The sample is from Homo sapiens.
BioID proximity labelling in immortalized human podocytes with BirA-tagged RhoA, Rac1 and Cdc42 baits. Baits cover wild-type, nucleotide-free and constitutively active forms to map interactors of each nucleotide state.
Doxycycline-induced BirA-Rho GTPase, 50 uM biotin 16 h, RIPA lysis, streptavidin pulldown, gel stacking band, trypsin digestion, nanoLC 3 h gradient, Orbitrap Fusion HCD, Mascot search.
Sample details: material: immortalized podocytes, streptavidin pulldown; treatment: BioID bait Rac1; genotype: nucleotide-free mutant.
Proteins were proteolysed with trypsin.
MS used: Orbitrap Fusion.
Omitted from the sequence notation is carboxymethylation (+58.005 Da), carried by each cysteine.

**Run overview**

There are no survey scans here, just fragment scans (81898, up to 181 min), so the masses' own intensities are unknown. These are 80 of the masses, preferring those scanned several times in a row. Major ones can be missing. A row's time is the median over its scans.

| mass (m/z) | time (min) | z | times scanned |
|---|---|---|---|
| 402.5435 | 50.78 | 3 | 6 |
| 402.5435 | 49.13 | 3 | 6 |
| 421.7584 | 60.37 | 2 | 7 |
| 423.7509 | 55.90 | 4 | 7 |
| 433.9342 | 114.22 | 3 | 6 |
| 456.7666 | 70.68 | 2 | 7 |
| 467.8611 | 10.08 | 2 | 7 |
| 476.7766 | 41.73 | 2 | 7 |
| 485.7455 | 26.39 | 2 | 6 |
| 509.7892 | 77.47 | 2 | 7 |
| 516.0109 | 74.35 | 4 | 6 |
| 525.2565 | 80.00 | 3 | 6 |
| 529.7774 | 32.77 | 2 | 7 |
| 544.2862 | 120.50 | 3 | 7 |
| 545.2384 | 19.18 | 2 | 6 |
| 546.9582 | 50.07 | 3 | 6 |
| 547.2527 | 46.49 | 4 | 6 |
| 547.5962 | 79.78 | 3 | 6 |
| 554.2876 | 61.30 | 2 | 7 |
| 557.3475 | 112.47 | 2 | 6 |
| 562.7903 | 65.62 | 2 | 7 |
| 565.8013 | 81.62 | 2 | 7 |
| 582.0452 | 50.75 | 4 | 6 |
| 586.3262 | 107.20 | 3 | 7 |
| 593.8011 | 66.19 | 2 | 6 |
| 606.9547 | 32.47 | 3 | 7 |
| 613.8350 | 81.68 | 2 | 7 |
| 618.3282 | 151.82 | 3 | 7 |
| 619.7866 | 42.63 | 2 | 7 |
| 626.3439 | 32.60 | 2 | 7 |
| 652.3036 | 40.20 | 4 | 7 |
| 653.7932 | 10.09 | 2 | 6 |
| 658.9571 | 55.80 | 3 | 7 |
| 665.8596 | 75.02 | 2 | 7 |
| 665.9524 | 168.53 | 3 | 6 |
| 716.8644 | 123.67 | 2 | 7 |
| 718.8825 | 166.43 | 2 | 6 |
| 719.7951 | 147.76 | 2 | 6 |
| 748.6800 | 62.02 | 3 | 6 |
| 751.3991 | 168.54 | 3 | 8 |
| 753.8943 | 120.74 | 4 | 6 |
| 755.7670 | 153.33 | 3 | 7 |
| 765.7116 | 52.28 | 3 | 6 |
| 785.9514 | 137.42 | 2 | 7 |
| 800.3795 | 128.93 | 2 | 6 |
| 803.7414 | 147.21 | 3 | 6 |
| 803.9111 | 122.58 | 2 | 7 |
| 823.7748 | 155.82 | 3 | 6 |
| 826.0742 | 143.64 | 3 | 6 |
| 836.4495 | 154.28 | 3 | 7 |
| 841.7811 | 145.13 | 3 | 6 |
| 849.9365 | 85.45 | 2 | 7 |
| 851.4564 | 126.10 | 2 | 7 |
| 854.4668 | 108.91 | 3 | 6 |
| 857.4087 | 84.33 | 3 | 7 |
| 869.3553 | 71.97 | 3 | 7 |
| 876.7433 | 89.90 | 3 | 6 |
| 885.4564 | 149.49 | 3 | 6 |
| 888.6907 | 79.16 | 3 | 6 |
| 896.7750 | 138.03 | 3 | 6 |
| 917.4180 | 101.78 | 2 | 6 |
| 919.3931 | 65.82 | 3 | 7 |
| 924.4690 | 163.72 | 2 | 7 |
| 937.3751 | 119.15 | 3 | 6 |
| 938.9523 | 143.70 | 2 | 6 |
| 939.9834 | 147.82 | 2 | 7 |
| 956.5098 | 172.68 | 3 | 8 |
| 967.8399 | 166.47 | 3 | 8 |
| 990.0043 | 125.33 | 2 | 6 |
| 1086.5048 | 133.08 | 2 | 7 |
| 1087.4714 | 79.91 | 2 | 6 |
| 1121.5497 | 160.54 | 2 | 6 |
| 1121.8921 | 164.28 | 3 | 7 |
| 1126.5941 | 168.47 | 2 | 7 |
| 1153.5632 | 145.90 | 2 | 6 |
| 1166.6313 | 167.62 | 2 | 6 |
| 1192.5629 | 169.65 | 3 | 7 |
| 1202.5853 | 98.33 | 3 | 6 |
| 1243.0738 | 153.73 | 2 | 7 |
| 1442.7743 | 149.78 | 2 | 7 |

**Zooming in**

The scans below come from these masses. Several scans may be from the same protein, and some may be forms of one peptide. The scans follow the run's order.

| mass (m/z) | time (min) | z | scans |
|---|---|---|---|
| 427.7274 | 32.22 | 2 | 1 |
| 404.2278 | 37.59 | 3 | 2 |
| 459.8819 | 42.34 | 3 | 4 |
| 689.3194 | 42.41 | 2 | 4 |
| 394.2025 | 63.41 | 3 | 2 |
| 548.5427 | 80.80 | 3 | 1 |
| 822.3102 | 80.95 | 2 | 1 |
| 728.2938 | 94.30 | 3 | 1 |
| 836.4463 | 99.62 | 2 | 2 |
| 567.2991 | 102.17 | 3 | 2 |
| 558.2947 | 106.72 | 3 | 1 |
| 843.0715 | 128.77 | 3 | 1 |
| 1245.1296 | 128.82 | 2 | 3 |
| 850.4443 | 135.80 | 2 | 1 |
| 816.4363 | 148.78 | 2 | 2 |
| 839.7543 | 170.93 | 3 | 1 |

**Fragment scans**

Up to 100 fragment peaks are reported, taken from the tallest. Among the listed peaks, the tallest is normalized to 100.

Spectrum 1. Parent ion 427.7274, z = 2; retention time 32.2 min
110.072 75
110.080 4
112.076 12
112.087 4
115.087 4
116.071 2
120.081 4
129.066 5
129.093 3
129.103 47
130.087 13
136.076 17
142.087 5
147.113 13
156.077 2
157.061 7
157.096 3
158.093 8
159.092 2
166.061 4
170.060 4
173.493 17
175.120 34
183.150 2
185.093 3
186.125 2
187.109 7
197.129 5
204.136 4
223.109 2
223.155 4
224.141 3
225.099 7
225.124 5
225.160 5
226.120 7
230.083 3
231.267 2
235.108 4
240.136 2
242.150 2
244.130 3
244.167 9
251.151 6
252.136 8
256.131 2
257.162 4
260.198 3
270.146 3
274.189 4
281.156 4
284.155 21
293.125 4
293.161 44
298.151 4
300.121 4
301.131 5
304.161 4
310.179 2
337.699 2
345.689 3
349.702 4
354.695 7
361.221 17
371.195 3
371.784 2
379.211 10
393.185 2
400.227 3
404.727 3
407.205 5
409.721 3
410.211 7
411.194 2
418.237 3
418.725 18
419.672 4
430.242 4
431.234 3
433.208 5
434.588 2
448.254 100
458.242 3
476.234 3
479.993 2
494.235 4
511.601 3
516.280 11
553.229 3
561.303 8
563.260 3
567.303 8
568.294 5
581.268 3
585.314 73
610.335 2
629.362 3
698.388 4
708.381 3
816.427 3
Peptide: (fo)-QLHSSVR (90%)
Protein: ARF GTPase-activating protein GIT2 (GIT2, Q14161) (or a close relative)
Identified fragments: 110.072 (immonium H) | 112.087 (immonium R-NH3) | 129.066 (a1) | 157.061 (b1) | 158.093 (y1-NH3) | 175.120 (y1) | 187.109 (int SV) | 223.155 (int LH-CO) | 225.099 (int HS) | 242.150 (a2) | 251.151 (int LH) | 252.136 (b2-H2O) | 257.162 (y2-NH3) | 270.146 (b2) | 274.189 (y2) | 284.155 (y5-H2O^2) | 293.161 (y5^2) | 349.702 (y6^2) | 361.221 (y3) | 379.211 (a3) | 407.205 (b3) | 418.725 (precursor-H2O^2) | 430.242 (y4-H2O) | 448.254 (y4) | 494.235 (b4) | 563.260 (b5-H2O) | 567.303 (y5-H2O) | 581.268 (b5) | 585.314 (y5)

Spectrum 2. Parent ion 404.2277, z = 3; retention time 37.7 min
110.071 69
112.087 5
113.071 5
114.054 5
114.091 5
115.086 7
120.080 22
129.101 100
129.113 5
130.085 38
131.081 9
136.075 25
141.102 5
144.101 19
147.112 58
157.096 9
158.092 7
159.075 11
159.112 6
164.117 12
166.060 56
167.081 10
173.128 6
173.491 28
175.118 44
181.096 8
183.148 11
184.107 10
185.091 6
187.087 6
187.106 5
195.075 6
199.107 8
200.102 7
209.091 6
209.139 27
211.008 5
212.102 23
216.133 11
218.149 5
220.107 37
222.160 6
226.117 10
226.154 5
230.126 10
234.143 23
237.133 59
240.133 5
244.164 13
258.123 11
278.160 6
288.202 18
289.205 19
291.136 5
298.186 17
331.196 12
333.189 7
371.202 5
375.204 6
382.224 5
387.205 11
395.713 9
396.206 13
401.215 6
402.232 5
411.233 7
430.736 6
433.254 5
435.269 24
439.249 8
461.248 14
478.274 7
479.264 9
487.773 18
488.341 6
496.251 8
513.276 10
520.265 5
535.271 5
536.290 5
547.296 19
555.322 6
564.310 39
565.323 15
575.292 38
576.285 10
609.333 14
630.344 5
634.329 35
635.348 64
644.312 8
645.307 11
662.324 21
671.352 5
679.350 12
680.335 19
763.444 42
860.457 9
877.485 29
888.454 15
Peptide: VHPNKAEFIR (99%)
Protein: ARF GTPase-activating protein GIT2 (GIT2, Q14161)
Identified fragments: 110.071 (immonium H) | 112.087 (immonium R-NH3) | 120.080 (immonium F) | 129.113 (immonium R) | 158.092 (y1-NH3) | 175.118 (y1) | 209.139 (a2) | 237.133 (b2) | 288.202 (y2) | 371.202 (y9^3) | 382.224 (y6^2) | 411.233 (int PNKA) | 430.736 (y7-NH3^2) | 435.269 (y3) | 439.249 (y7^2) | 479.264 (y8-NH3^2) | 487.773 (y8^2) | 564.310 (y4) | 635.348 (y5) | 763.444 (y6) | 860.457 (y7-NH3) | 877.485 (y7)

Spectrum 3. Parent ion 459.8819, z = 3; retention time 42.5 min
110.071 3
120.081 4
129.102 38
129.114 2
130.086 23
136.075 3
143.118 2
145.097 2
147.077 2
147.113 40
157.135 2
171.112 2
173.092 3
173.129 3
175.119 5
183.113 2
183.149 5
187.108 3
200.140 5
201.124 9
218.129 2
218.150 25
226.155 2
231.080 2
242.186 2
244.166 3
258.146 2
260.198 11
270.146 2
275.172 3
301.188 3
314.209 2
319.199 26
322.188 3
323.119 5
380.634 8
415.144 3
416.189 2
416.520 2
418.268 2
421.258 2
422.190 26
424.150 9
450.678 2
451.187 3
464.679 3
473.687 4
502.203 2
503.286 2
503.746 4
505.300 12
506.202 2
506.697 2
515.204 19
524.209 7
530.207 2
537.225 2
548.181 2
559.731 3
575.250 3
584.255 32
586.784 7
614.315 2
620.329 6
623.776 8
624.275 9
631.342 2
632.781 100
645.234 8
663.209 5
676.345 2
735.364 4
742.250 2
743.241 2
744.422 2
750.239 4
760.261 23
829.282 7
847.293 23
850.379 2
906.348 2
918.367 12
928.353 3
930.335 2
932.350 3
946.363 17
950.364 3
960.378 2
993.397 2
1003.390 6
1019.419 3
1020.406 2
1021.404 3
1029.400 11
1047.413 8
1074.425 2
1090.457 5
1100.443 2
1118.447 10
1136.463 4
Peptide: LPCRDDDSVTAK (99%)
Protein: ARF GTPase-activating protein GIT2 (GIT2, Q14161)
Identified fragments: 129.102 (y1-H2O) | 129.114 (immonium R) | 130.086 (y1-NH3) | 145.097 (int TA-CO) | 147.113 (y1) | 173.092 (int TA) | 183.149 (a2) | 187.108 (int SV) | 200.140 (y2-H2O) | 201.124 (y2-NH3) | 218.150 (y2) | 301.188 (y3-H2O) | 319.199 (y3) | 418.268 (y4) | 422.190 (y11^3) | 503.746 (y9^2) | 505.300 (y5) | 530.207 (int PCRD) | 548.181 (int CRDD) | 575.250 (y10-H2O^2) | 584.255 (y10^2) | 620.329 (y6) | 623.776 (y11-H2O^2) | 624.275 (y11-H2O^2 isotope) | 632.781 (y11^2) | 645.234 (int PCRDD) | 735.364 (y7) | 760.261 (int PCRDDD) | 850.379 (y8) | 960.378 (b8)

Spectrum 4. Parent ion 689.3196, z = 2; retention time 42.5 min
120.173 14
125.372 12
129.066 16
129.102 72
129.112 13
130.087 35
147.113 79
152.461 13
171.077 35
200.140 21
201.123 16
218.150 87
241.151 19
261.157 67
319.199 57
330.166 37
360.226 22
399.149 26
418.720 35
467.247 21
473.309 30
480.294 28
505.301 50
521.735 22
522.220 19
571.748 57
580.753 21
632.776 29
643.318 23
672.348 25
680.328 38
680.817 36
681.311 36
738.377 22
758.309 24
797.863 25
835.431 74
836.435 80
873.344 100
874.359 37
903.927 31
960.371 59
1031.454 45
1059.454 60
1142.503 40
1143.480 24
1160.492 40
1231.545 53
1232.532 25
The same neutral mass as scan 3, at another charge and at about the same time. The peaks in common include that scan's b8, y1, y2, y3, y5 and y11^2.
Peptide: LPCRDDDSVTAK (99%)
Protein: ARF GTPase-activating protein GIT2 (GIT2, Q14161)
Identified fragments: 129.102 (y1-H2O) | 130.087 (y1-NH3) | 147.113 (y1) | 200.140 (y2-H2O) | 201.123 (y2-NH3) | 218.150 (y2) | 319.199 (y3) | 505.301 (y5) | 571.748 (b10-H2O^2) | 580.753 (b10^2) | 632.776 (y11^2) | 680.817 (precursor-NH3^2) | 758.309 (b6) | 873.344 (b7) | 960.371 (b8) | 1031.454 (a9) | 1059.454 (b9) | 1143.480 (b10-NH3) | 1160.492 (b10) | 1231.545 (b11)

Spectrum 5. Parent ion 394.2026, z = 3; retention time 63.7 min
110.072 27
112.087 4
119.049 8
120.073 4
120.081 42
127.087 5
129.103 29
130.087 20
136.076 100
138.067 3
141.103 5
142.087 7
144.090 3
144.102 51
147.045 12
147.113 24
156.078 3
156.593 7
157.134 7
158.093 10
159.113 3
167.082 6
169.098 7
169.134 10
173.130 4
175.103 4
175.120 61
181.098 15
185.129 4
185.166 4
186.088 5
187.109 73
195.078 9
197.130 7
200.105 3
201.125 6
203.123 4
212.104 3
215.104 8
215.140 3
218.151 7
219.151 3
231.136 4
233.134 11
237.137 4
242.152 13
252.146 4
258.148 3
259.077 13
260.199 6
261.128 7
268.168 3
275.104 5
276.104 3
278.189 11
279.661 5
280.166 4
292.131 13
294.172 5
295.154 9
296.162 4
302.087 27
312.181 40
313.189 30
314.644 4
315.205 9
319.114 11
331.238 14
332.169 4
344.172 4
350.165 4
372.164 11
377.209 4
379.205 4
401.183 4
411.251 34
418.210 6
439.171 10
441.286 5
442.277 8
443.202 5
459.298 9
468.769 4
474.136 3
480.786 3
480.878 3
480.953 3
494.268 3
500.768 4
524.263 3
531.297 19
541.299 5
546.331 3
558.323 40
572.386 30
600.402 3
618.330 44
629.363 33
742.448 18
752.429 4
Peptide: YQM(ox)LAFVHR (99%)
Protein: ARF GTPase-activating protein GIT2 (GIT2, Q14161)
Identified fragments: 110.072 (immonium H) | 112.087 (immonium R-NH3) | 120.081 (immonium F) | 136.076 (immonium Y) | 156.593 (y2^2) | 158.093 (y1-NH3) | 175.120 (y1) | 275.104 (b2-NH3) | 279.661 (y4^2) | 292.131 (b2) | 294.172 (y2-H2O) | 295.154 (y2-NH3) | 312.181 (y2) | 332.169 (int M(ox)LA) | 411.251 (y3) | 439.171 (b3) | 500.768 (y8-NH3^2) | 541.299 (y4-NH3) | 558.323 (y4) | 629.363 (y5) | 742.448 (y6)

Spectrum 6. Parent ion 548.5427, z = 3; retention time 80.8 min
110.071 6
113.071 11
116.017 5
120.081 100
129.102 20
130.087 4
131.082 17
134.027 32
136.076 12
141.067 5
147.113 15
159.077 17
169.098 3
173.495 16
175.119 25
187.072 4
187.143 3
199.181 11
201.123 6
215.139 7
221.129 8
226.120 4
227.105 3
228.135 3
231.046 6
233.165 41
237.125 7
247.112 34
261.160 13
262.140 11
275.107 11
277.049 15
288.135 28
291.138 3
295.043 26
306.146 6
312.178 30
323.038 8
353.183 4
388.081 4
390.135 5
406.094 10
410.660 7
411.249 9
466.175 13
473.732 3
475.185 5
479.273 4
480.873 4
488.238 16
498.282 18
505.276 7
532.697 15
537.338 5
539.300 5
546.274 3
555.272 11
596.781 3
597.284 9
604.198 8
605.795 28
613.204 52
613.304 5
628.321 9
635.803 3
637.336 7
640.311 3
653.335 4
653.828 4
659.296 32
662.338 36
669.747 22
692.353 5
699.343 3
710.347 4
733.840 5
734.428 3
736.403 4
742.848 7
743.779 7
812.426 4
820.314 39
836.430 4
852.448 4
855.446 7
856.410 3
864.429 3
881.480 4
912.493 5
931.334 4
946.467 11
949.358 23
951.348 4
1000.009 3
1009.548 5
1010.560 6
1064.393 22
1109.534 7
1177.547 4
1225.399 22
Peptide: GTFLCDECCSVHR (99%)
Protein: ARF GTPase-activating protein GIT2 (GIT2, Q14161)
Identified fragments: 110.071 (immonium H) | 120.081 (immonium F) | 131.082 (a2) | 141.067 (b2-H2O) | 159.077 (b2) | 175.119 (y1) | 233.165 (int FL-CO) | 247.112 (int LC-CO) | 261.160 (int FL) | 275.107 (int LC) | 277.049 (int CD) | 288.135 (b3-H2O) | 295.043 (int CC-CO) | 306.146 (b3) | 312.178 (y2) | 323.038 (int CC) | 388.081 (int CDE-H2O) | 390.135 (int LCD) | 406.094 (int CDE) | 410.660 (y6^2) | 411.249 (y3) | 466.175 (y7-H2O^2) | 475.185 (y7^2) | 498.282 (y4) | 532.697 (y8^2) | 604.198 (y9-H2O^2) | 613.204 (y9^2) | 659.296 (y5) | 669.747 (y10^2) | 820.314 (y6) | 949.358 (y7) | 1064.393 (y8) | 1225.399 (y9)

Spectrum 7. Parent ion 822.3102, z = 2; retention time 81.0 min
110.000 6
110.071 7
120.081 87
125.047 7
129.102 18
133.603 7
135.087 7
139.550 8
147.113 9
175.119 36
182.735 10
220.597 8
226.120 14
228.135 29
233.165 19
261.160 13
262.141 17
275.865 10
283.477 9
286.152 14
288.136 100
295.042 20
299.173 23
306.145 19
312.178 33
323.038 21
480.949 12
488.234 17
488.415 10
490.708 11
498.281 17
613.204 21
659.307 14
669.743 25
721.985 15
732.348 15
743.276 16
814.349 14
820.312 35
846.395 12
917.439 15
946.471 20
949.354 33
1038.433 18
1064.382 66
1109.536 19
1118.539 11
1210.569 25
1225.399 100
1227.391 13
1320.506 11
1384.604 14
Same neutral mass as scan 6, in a different charge state and at about the same time. The peaks in common include that scan's y2, y4, y6, y7, y8, y9, y9^2 and y10^2.
Peptide: GTFLCDECCSVHR (99%)
Protein: ARF GTPase-activating protein GIT2 (GIT2, Q14161)
Identified fragments: 110.071 (immonium H) | 120.081 (immonium F) | 175.119 (y1) | 233.165 (int FL-CO) | 261.160 (int FL) | 288.136 (b3-H2O) | 295.042 (int CC-CO) | 306.145 (b3) | 312.178 (y2) | 323.038 (int CC) | 498.281 (y4) | 613.204 (y9^2) | 669.743 (y10^2) | 743.276 (y11^2) | 820.312 (y6) | 949.354 (y7) | 1064.382 (y8) | 1225.399 (y9)

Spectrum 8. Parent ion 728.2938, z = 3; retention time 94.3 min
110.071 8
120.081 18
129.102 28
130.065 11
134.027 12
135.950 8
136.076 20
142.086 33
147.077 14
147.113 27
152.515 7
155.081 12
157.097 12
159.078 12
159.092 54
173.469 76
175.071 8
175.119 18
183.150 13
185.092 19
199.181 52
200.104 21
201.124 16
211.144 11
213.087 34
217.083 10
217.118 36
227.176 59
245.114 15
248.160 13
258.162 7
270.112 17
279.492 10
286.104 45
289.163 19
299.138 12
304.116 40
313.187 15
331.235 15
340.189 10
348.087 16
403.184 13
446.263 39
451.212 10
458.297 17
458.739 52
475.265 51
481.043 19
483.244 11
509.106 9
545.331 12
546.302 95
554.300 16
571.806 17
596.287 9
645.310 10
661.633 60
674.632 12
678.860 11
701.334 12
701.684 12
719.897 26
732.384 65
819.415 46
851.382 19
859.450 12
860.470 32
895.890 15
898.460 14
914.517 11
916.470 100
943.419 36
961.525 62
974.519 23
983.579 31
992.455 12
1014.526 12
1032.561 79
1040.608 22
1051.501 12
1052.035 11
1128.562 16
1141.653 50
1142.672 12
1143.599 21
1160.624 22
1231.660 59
Peptide: SSEVCADCSGPDPSWASVNR (99%)
Protein: ARF GTPase-activating protein GIT2 (GIT2, Q14161)
Identified fragments: 147.077 (a2) | 159.092 (immonium W) | 175.071 (b2) | 175.119 (y1) | 270.112 (int GPD) | 286.104 (b3-H2O) | 289.163 (y2) | 304.116 (b3) | 348.087 (int CAD) | 403.184 (b4) | 458.739 (y8^2) | 475.265 (y4) | 509.106 (int CADC) | 546.302 (y5) | 732.384 (y6) | 819.415 (y7) | 898.460 (y8-H2O) | 916.470 (y8)

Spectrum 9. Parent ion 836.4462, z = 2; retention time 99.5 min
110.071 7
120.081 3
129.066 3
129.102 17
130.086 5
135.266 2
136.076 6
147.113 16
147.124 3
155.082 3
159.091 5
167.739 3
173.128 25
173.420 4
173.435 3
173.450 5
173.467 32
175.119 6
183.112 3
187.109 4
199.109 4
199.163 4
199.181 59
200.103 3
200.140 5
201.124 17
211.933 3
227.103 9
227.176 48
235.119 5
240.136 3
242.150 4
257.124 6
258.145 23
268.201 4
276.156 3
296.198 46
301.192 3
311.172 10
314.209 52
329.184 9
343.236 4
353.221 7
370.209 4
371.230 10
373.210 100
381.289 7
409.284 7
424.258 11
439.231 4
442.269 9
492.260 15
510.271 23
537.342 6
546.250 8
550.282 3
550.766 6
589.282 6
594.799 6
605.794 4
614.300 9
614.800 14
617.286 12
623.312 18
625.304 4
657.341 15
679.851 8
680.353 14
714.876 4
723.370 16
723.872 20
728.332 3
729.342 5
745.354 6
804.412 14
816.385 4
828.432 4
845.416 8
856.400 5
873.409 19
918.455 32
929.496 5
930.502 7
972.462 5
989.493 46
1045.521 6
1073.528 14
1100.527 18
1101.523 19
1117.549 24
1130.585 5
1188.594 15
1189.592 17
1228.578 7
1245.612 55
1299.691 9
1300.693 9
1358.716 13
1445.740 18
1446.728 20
Peptide: LLSLGAQANFFHPEK (99%)
Protein: ARF GTPase-activating protein GIT2 (GIT2, Q14161) (or a close relative)
Identified fragments: 110.071 (immonium H) | 120.081 (immonium F) | 129.066 (int GA) | 129.102 (y1-H2O) | 130.086 (y1-NH3) | 147.113 (y1) | 173.128 (int LS-CO) | 199.109 (int PE-CO) | 199.181 (a2) | 200.103 (int AQ) | 201.124 (int LS) | 227.103 (int PE) | 227.176 (b2) | 235.119 (int HP) | 242.150 (int LGA) | 257.124 (int GAQ) | 258.145 (y2-H2O) | 276.156 (y2) | 296.198 (b3-H2O) | 314.209 (b3) | 329.184 (int SLGA) | 370.209 (int LGAQ) | 371.230 (int LSLG) | 373.210 (y3) | 409.284 (b4-H2O) | 492.260 (y4-H2O) | 510.271 (y4) | 537.342 (b6-H2O) | 546.250 (int NFFH) | 550.282 (y9-H2O^2) | 550.766 (y9-NH3^2) | 594.799 (y10^2) | 614.300 (y11-H2O^2) | 614.800 (y11-NH3^2) | 623.312 (y11^2) | 657.341 (y5) | 679.851 (y12^2) | 723.370 (y13^2) | 723.872 (y13^2 isotope) | 804.412 (y6) | 918.455 (y7) | 972.462 (y8-NH3) | 989.493 (y8) | 1100.527 (y9-NH3) | 1101.523 (y9-NH3 isotope) | 1117.549 (y9) | 1188.594 (y10) | 1189.592 (y10 isotope) | 1228.578 (y11-NH3) | 1245.612 (y11) | 1299.691 (b12) | 1300.693 (b12 isotope) | 1358.716 (y12) | 1445.740 (y13)

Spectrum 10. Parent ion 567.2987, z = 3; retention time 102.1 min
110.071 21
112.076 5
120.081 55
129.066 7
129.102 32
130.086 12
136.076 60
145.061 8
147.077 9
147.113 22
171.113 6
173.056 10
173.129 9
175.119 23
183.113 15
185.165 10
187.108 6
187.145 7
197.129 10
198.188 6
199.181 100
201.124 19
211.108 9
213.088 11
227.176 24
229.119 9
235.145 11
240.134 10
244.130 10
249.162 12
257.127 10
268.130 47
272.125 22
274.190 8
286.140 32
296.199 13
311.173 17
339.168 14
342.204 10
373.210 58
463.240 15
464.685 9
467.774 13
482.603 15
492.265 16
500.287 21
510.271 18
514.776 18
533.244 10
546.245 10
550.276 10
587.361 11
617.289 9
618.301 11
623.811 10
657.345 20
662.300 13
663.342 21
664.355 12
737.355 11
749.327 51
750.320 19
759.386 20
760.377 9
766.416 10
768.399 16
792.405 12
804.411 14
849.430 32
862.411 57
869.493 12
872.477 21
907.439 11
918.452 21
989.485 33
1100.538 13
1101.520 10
Against scan 9, the neutral mass is about 28.00 Da heavier. Recurring here: scan 9's b2, y1, y3, y4, y5, y6, y7 and y8. Moved by the same mass, divided by the ion's charge: that scan's b3 to 342.204, y13^2 to 737.355.
Peptide: LLS(fo)LGAQANFFHPEK (70%); else (fo)-LLSLGAQANFFHPEK (15%)
The peaks do not settle the modification site.
Protein: ARF GTPase-activating protein GIT2 (GIT2, Q14161) (or a close relative)
Identified fragments, assuming the first: 110.071 (immonium H) | 120.081 (immonium F) | 129.102 (y1-H2O) | 130.086 (y1-NH3) | 147.113 (y1) | 187.108 (y3^2) | 199.181 (a2) | 227.176 (b2) | 257.127 (int GAQ) | 268.130 (int S(fo)LG-H2O) | 286.140 (int S(fo)LG) | 342.204 (b3) | 373.210 (y3) | 492.265 (y4-H2O) | 510.271 (y4) | 546.245 (int NFFH) | 550.276 (y9-H2O^2) | 657.345 (y5) | 664.355 (b12^2) | 737.355 (y13^2) | 768.399 (b14-H2O^2) | 804.411 (y6) | 918.452 (y7) | 989.485 (y8) | 1100.538 (y9-NH3)

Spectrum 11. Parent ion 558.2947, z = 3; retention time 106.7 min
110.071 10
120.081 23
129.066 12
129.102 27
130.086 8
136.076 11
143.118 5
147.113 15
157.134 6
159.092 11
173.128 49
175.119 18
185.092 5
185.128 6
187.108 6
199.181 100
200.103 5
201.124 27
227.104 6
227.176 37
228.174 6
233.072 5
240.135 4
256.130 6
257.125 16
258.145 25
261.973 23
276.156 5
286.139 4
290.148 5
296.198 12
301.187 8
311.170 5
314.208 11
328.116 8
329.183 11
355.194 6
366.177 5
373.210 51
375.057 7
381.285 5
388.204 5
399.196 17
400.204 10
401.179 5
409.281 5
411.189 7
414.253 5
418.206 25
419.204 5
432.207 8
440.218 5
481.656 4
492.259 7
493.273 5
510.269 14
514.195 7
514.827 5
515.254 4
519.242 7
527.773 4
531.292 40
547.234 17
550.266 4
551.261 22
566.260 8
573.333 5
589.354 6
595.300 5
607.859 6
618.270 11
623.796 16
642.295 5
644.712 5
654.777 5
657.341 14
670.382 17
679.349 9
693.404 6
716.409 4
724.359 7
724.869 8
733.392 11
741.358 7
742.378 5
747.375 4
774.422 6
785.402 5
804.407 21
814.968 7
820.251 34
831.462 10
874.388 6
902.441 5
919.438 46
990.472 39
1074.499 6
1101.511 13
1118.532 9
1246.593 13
Compared with scan 9, the neutral mass is about 0.98 Da heavier. Recurring here: that scan's b2, b3, y1, y2, y3, y4, y5 and y6. Shifted by that mass, divided by the ion's charge: scan 9's y7 to 919.438, y8 to 990.472, y9 to 1118.532, y11 to 1246.593, y11^2 to 623.796.
Peptide: LLSLGAQAN(deam)FFHPEK (99%)
Protein: ARF GTPase-activating protein GIT2 (GIT2, Q14161) (or a close relative)
Identified fragments: 110.071 (immonium H) | 120.081 (immonium F) | 129.066 (int GA) | 129.102 (y1-H2O) | 130.086 (y1-NH3) | 147.113 (y1) | 173.128 (int LS-CO) | 187.108 (y3^2) | 199.181 (a2) | 200.103 (int AQ) | 201.124 (int LS) | 227.104 (int PE) | 227.176 (b2) | 257.125 (int GAQ) | 258.145 (y2-H2O) | 276.156 (y2) | 296.198 (b3-H2O) | 314.208 (b3) | 329.183 (int SLGA) | 355.194 (y3-H2O) | 373.210 (y3) | 409.281 (b4-H2O) | 432.207 (int FFH) | 492.259 (y4-H2O) | 510.269 (y4) | 547.234 (int N(deam)FFH) | 551.261 (y9-NH3^2) | 623.796 (y11^2) | 657.341 (y5) | 804.407 (y6) | 919.438 (y7) | 990.472 (y8) | 1101.511 (y9-NH3) | 1118.532 (y9) | 1246.593 (y11)

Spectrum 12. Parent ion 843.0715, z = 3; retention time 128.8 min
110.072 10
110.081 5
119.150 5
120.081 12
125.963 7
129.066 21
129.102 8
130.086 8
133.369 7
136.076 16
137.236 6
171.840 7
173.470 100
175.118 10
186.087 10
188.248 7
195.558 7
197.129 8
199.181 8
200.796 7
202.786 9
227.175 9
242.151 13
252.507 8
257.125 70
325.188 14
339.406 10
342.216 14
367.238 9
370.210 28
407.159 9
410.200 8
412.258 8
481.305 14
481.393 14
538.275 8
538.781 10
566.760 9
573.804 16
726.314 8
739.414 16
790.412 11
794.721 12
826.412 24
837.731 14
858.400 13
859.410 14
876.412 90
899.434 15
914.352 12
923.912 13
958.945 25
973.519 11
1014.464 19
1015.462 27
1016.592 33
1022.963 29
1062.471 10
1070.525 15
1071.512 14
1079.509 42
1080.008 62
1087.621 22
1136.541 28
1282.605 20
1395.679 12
Peptide: AGQILQAELLAVYGADPGTQDSSGK with a calcium ion in place of two protons (+37.947 Da) (unlocalised) (40%)
Protein: ARF GTPase-activating protein GIT2 (GIT2, Q14161), if the peptide is right
Identified fragments: 129.066 (b2) | 129.102 (y1-H2O) | 130.086 (y1-NH3) | 136.076 (immonium Y) | 257.125 (b3) | 342.216 (a4) | 370.210 (b4) | 407.159 (int YGAD) | 412.258 (int GQIL) | 858.400 (y9-H2O) | 876.412 (y9) | 958.945 (y19^2) | 1014.464 (y20-NH3^2) | 1022.963 (y20^2) | 1062.471 (y11) | 1079.509 (y21^2) | 1080.008 (y21^2 isotope)

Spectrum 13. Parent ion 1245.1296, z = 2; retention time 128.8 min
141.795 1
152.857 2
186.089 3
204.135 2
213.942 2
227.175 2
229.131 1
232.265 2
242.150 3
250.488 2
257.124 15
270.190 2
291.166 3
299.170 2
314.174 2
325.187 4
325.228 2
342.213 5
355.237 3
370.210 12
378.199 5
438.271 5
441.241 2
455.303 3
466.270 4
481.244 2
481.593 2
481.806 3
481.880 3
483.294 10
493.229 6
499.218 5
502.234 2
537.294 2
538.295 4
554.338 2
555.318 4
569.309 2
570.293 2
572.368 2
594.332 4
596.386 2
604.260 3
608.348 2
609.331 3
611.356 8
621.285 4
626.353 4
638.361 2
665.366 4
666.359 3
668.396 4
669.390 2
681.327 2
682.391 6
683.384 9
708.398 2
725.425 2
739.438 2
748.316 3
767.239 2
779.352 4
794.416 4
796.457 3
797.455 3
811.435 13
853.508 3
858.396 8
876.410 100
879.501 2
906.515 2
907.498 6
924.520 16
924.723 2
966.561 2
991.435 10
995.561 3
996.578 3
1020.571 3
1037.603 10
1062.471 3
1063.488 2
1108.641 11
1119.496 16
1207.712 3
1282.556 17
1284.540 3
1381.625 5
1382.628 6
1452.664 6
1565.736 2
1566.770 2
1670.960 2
Peptide: AGQILQAELLAVYGADPGTQDSSGK (99%)
Protein: ARF GTPase-activating protein GIT2 (GIT2, Q14161)
Identified fragments: 186.089 (int GQ) | 204.135 (y2) | 227.175 (int IL) | 229.131 (a3) | 242.150 (int QI) | 257.124 (b3) | 291.166 (y3) | 299.170 (int GQI) | 314.174 (int AEL) | 342.213 (a4) | 355.237 (int QIL) | 370.210 (b4) | 378.199 (y4) | 466.270 (b5-NH3) | 483.294 (b5) | 493.229 (y5) | 499.218 (int PGTQD) | 594.332 (b6-NH3) | 604.260 (y6-NH3) | 611.356 (b6) | 621.285 (y6) | 665.366 (b7-NH3) | 682.391 (b7) | 779.352 (y8) | 811.435 (b8) | 858.396 (y9-H2O) | 876.410 (y9) | 906.515 (b9-H2O) | 907.498 (b9-NH3) | 924.520 (b9) | 991.435 (y10) | 1020.571 (b10-NH3) | 1037.603 (b10) | 1062.471 (y11) | 1108.641 (b11) | 1119.496 (y12) | 1207.712 (b12) | 1282.556 (y13) | 1381.625 (y14) | 1382.628 (y14 isotope) | 1452.664 (y15) | 1565.736 (y16)

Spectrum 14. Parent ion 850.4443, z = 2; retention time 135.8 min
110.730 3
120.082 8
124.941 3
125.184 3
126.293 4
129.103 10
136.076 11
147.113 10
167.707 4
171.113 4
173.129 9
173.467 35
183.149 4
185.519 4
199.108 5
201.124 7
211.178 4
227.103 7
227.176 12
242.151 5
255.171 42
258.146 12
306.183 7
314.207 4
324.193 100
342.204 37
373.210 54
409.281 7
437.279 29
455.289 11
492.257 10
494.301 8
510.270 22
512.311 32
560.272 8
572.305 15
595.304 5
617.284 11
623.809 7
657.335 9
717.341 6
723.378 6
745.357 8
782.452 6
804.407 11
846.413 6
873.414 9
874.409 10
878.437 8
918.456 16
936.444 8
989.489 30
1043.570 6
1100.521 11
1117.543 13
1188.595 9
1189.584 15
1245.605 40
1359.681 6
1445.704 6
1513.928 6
Compared with scan 9, this peptide measures about 28.00 Da heavier. The peaks in common include that scan's y4, y5, y6, y7, y8, y9, y10 and y11. Shifted by that mass: scan 9's b2 to 255.171, b3 to 342.204.
Peptide: (fo)-LLSLGAQANFFHPEK (85%)
Protein: ARF GTPase-activating protein GIT2 (GIT2, Q14161) (or a close relative)
Identified fragments: 120.082 (immonium F) | 129.103 (y1-H2O) | 147.113 (y1) | 171.113 (int LG) | 173.129 (int LS-CO) | 199.108 (int PE-CO) | 201.124 (int LS) | 227.103 (int PE) | 227.176 (a2) | 242.151 (int LGA) | 255.171 (b2) | 258.146 (y2-H2O) | 314.207 (a3) | 324.193 (b3-H2O) | 342.204 (b3) | 373.210 (y3) | 437.279 (b4-H2O) | 455.289 (b4) | 492.257 (y4-H2O) | 494.301 (b5-H2O) | 510.270 (y4) | 512.311 (b5) | 657.335 (y5) | 782.452 (b8) | 804.407 (y6) | 918.456 (y7) | 989.489 (y8) | 1043.570 (b10) | 1100.521 (y9-NH3) | 1117.543 (y9) | 1188.595 (y10) | 1245.605 (y11) | 1445.704 (y13)

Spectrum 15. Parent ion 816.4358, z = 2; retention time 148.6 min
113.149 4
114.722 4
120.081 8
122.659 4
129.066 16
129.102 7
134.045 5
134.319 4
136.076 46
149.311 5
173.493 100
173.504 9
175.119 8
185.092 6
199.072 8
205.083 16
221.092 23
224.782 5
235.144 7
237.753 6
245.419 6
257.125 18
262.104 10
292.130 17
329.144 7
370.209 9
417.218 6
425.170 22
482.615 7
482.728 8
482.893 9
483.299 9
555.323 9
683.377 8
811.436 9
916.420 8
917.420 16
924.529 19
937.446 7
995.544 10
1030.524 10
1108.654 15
Relative to scan 13, the neutral mass is about 857.39 Da lighter. Shared peaks include that scan's b3, b4, b5, b8, b9 and b11. Moved by the same mass: scan 13's y10 to 134.045 (y1 here), y11 to 205.083 (y2 here), y12 to 262.104 (y3 here), y13 to 425.170 (y4 here).
Peptide: AGQILQAELLAVYGAD (99%)
Protein: ARF GTPase-activating protein GIT2 (GIT2, Q14161)
Identified fragments: 129.066 (b2) | 134.045 (y1) | 136.076 (immonium Y) | 205.083 (y2) | 257.125 (b3) | 262.104 (y3) | 292.130 (int YGA) | 329.144 (int QAE) | 370.209 (b4) | 425.170 (y4) | 483.299 (b5) | 811.436 (b8) | 924.529 (b9) | 1108.654 (b11)

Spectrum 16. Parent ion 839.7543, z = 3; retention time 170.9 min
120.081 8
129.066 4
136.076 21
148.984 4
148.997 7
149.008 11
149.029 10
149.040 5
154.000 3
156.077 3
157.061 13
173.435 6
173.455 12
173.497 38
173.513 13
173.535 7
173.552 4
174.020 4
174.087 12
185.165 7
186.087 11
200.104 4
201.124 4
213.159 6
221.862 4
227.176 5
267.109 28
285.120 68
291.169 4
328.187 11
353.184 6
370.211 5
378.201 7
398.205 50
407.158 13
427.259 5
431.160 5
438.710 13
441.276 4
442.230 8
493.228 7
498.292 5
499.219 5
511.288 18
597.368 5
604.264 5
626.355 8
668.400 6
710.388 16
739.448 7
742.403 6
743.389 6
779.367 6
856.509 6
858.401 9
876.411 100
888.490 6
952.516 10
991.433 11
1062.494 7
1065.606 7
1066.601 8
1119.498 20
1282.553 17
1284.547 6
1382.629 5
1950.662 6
Compared with scan 13, the neutral mass is about 28.00 Da heavier. The peaks in common include that scan's y3, y4, y5, y8, y9, y10, y12 and y13. Moved by the same mass: that scan's b3 to 285.120, b4 to 398.205, b5 to 511.288, b7 to 710.388, b9 to 952.516.
Peptide: (fo)-AGQILQAELLAVYGADPGTQDSSGK (90%)
Protein: ARF GTPase-activating protein GIT2 (GIT2, Q14161)
Identified fragments: 129.066 (a2) | 136.076 (immonium Y) | 157.061 (b2) | 186.087 (int GQ) | 200.104 (int QA) | 227.176 (int IL) | 267.109 (b3-H2O) | 285.120 (b3) | 291.169 (y3) | 370.211 (a4) | 378.201 (y4) | 398.205 (b4) | 407.158 (int YGAD) | 427.259 (int AELL) | 438.710 (y9^2) | 442.230 (int LQAE) | 493.228 (y5) | 499.219 (int PGTQD) | 511.288 (b5) | 604.264 (y6-NH3) | 710.388 (b7) | 779.367 (y8) | 858.401 (y9-H2O) | 876.411 (y9) | 952.516 (b9) | 991.433 (y10) | 1065.606 (b10) | 1066.601 (b10 isotope) | 1119.498 (y12) | 1282.553 (y13)

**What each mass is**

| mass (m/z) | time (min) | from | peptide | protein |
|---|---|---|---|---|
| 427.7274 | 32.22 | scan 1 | (fo)-QLHSSVR | GIT2 (or a close relative) |
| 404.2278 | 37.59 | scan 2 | VHPNKAEFIR | GIT2 |
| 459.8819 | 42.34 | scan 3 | LPCRDDDSVTAK | GIT2 |
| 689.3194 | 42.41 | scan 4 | LPCRDDDSVTAK | GIT2 |
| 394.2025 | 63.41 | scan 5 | YQM(ox)LAFVHR | GIT2 |
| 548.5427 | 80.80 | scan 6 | GTFLCDECCSVHR | GIT2 |
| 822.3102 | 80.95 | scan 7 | GTFLCDECCSVHR | GIT2 |
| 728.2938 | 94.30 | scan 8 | SSEVCADCSGPDPSWASVNR | GIT2 |
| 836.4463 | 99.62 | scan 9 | LLSLGAQANFFHPEK | GIT2 (or a close relative) |
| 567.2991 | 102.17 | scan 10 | LLS(fo)LGAQANFFHPEK (site uncertain) | GIT2 (or a close relative) |
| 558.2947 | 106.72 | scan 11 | LLSLGAQAN(deam)FFHPEK | GIT2 (or a close relative) |
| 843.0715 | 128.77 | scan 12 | AGQILQAELLAVYGADPGTQDSSGK and a calcium ion in place of two protons (+37.947 Da), position not fixed by the fragments (only a guess) | GIT2, if the peptide is right |
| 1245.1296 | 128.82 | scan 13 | AGQILQAELLAVYGADPGTQDSSGK | GIT2 |
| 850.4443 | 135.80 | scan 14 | (fo)-LLSLGAQANFFHPEK | GIT2 (or a close relative) |
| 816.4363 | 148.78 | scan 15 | AGQILQAELLAVYGAD | GIT2 |
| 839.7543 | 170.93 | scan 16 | (fo)-AGQILQAELLAVYGADPGTQDSSGK | GIT2 |

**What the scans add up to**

- Scans 1, 2, 3, 4, 5, 6, 7, 8, 9, 10, 11, 13, 14, 15 and 16: 9 peptides of ARF GTPase-activating protein GIT2 (GIT2, Q14161). These scans cover residues 7-39, 99-108, 111-131, 136-142, 152-166 and 177-201 of its 759 residues. 2 of the peptides could also come from a close relative. Scan 12 may belong here too.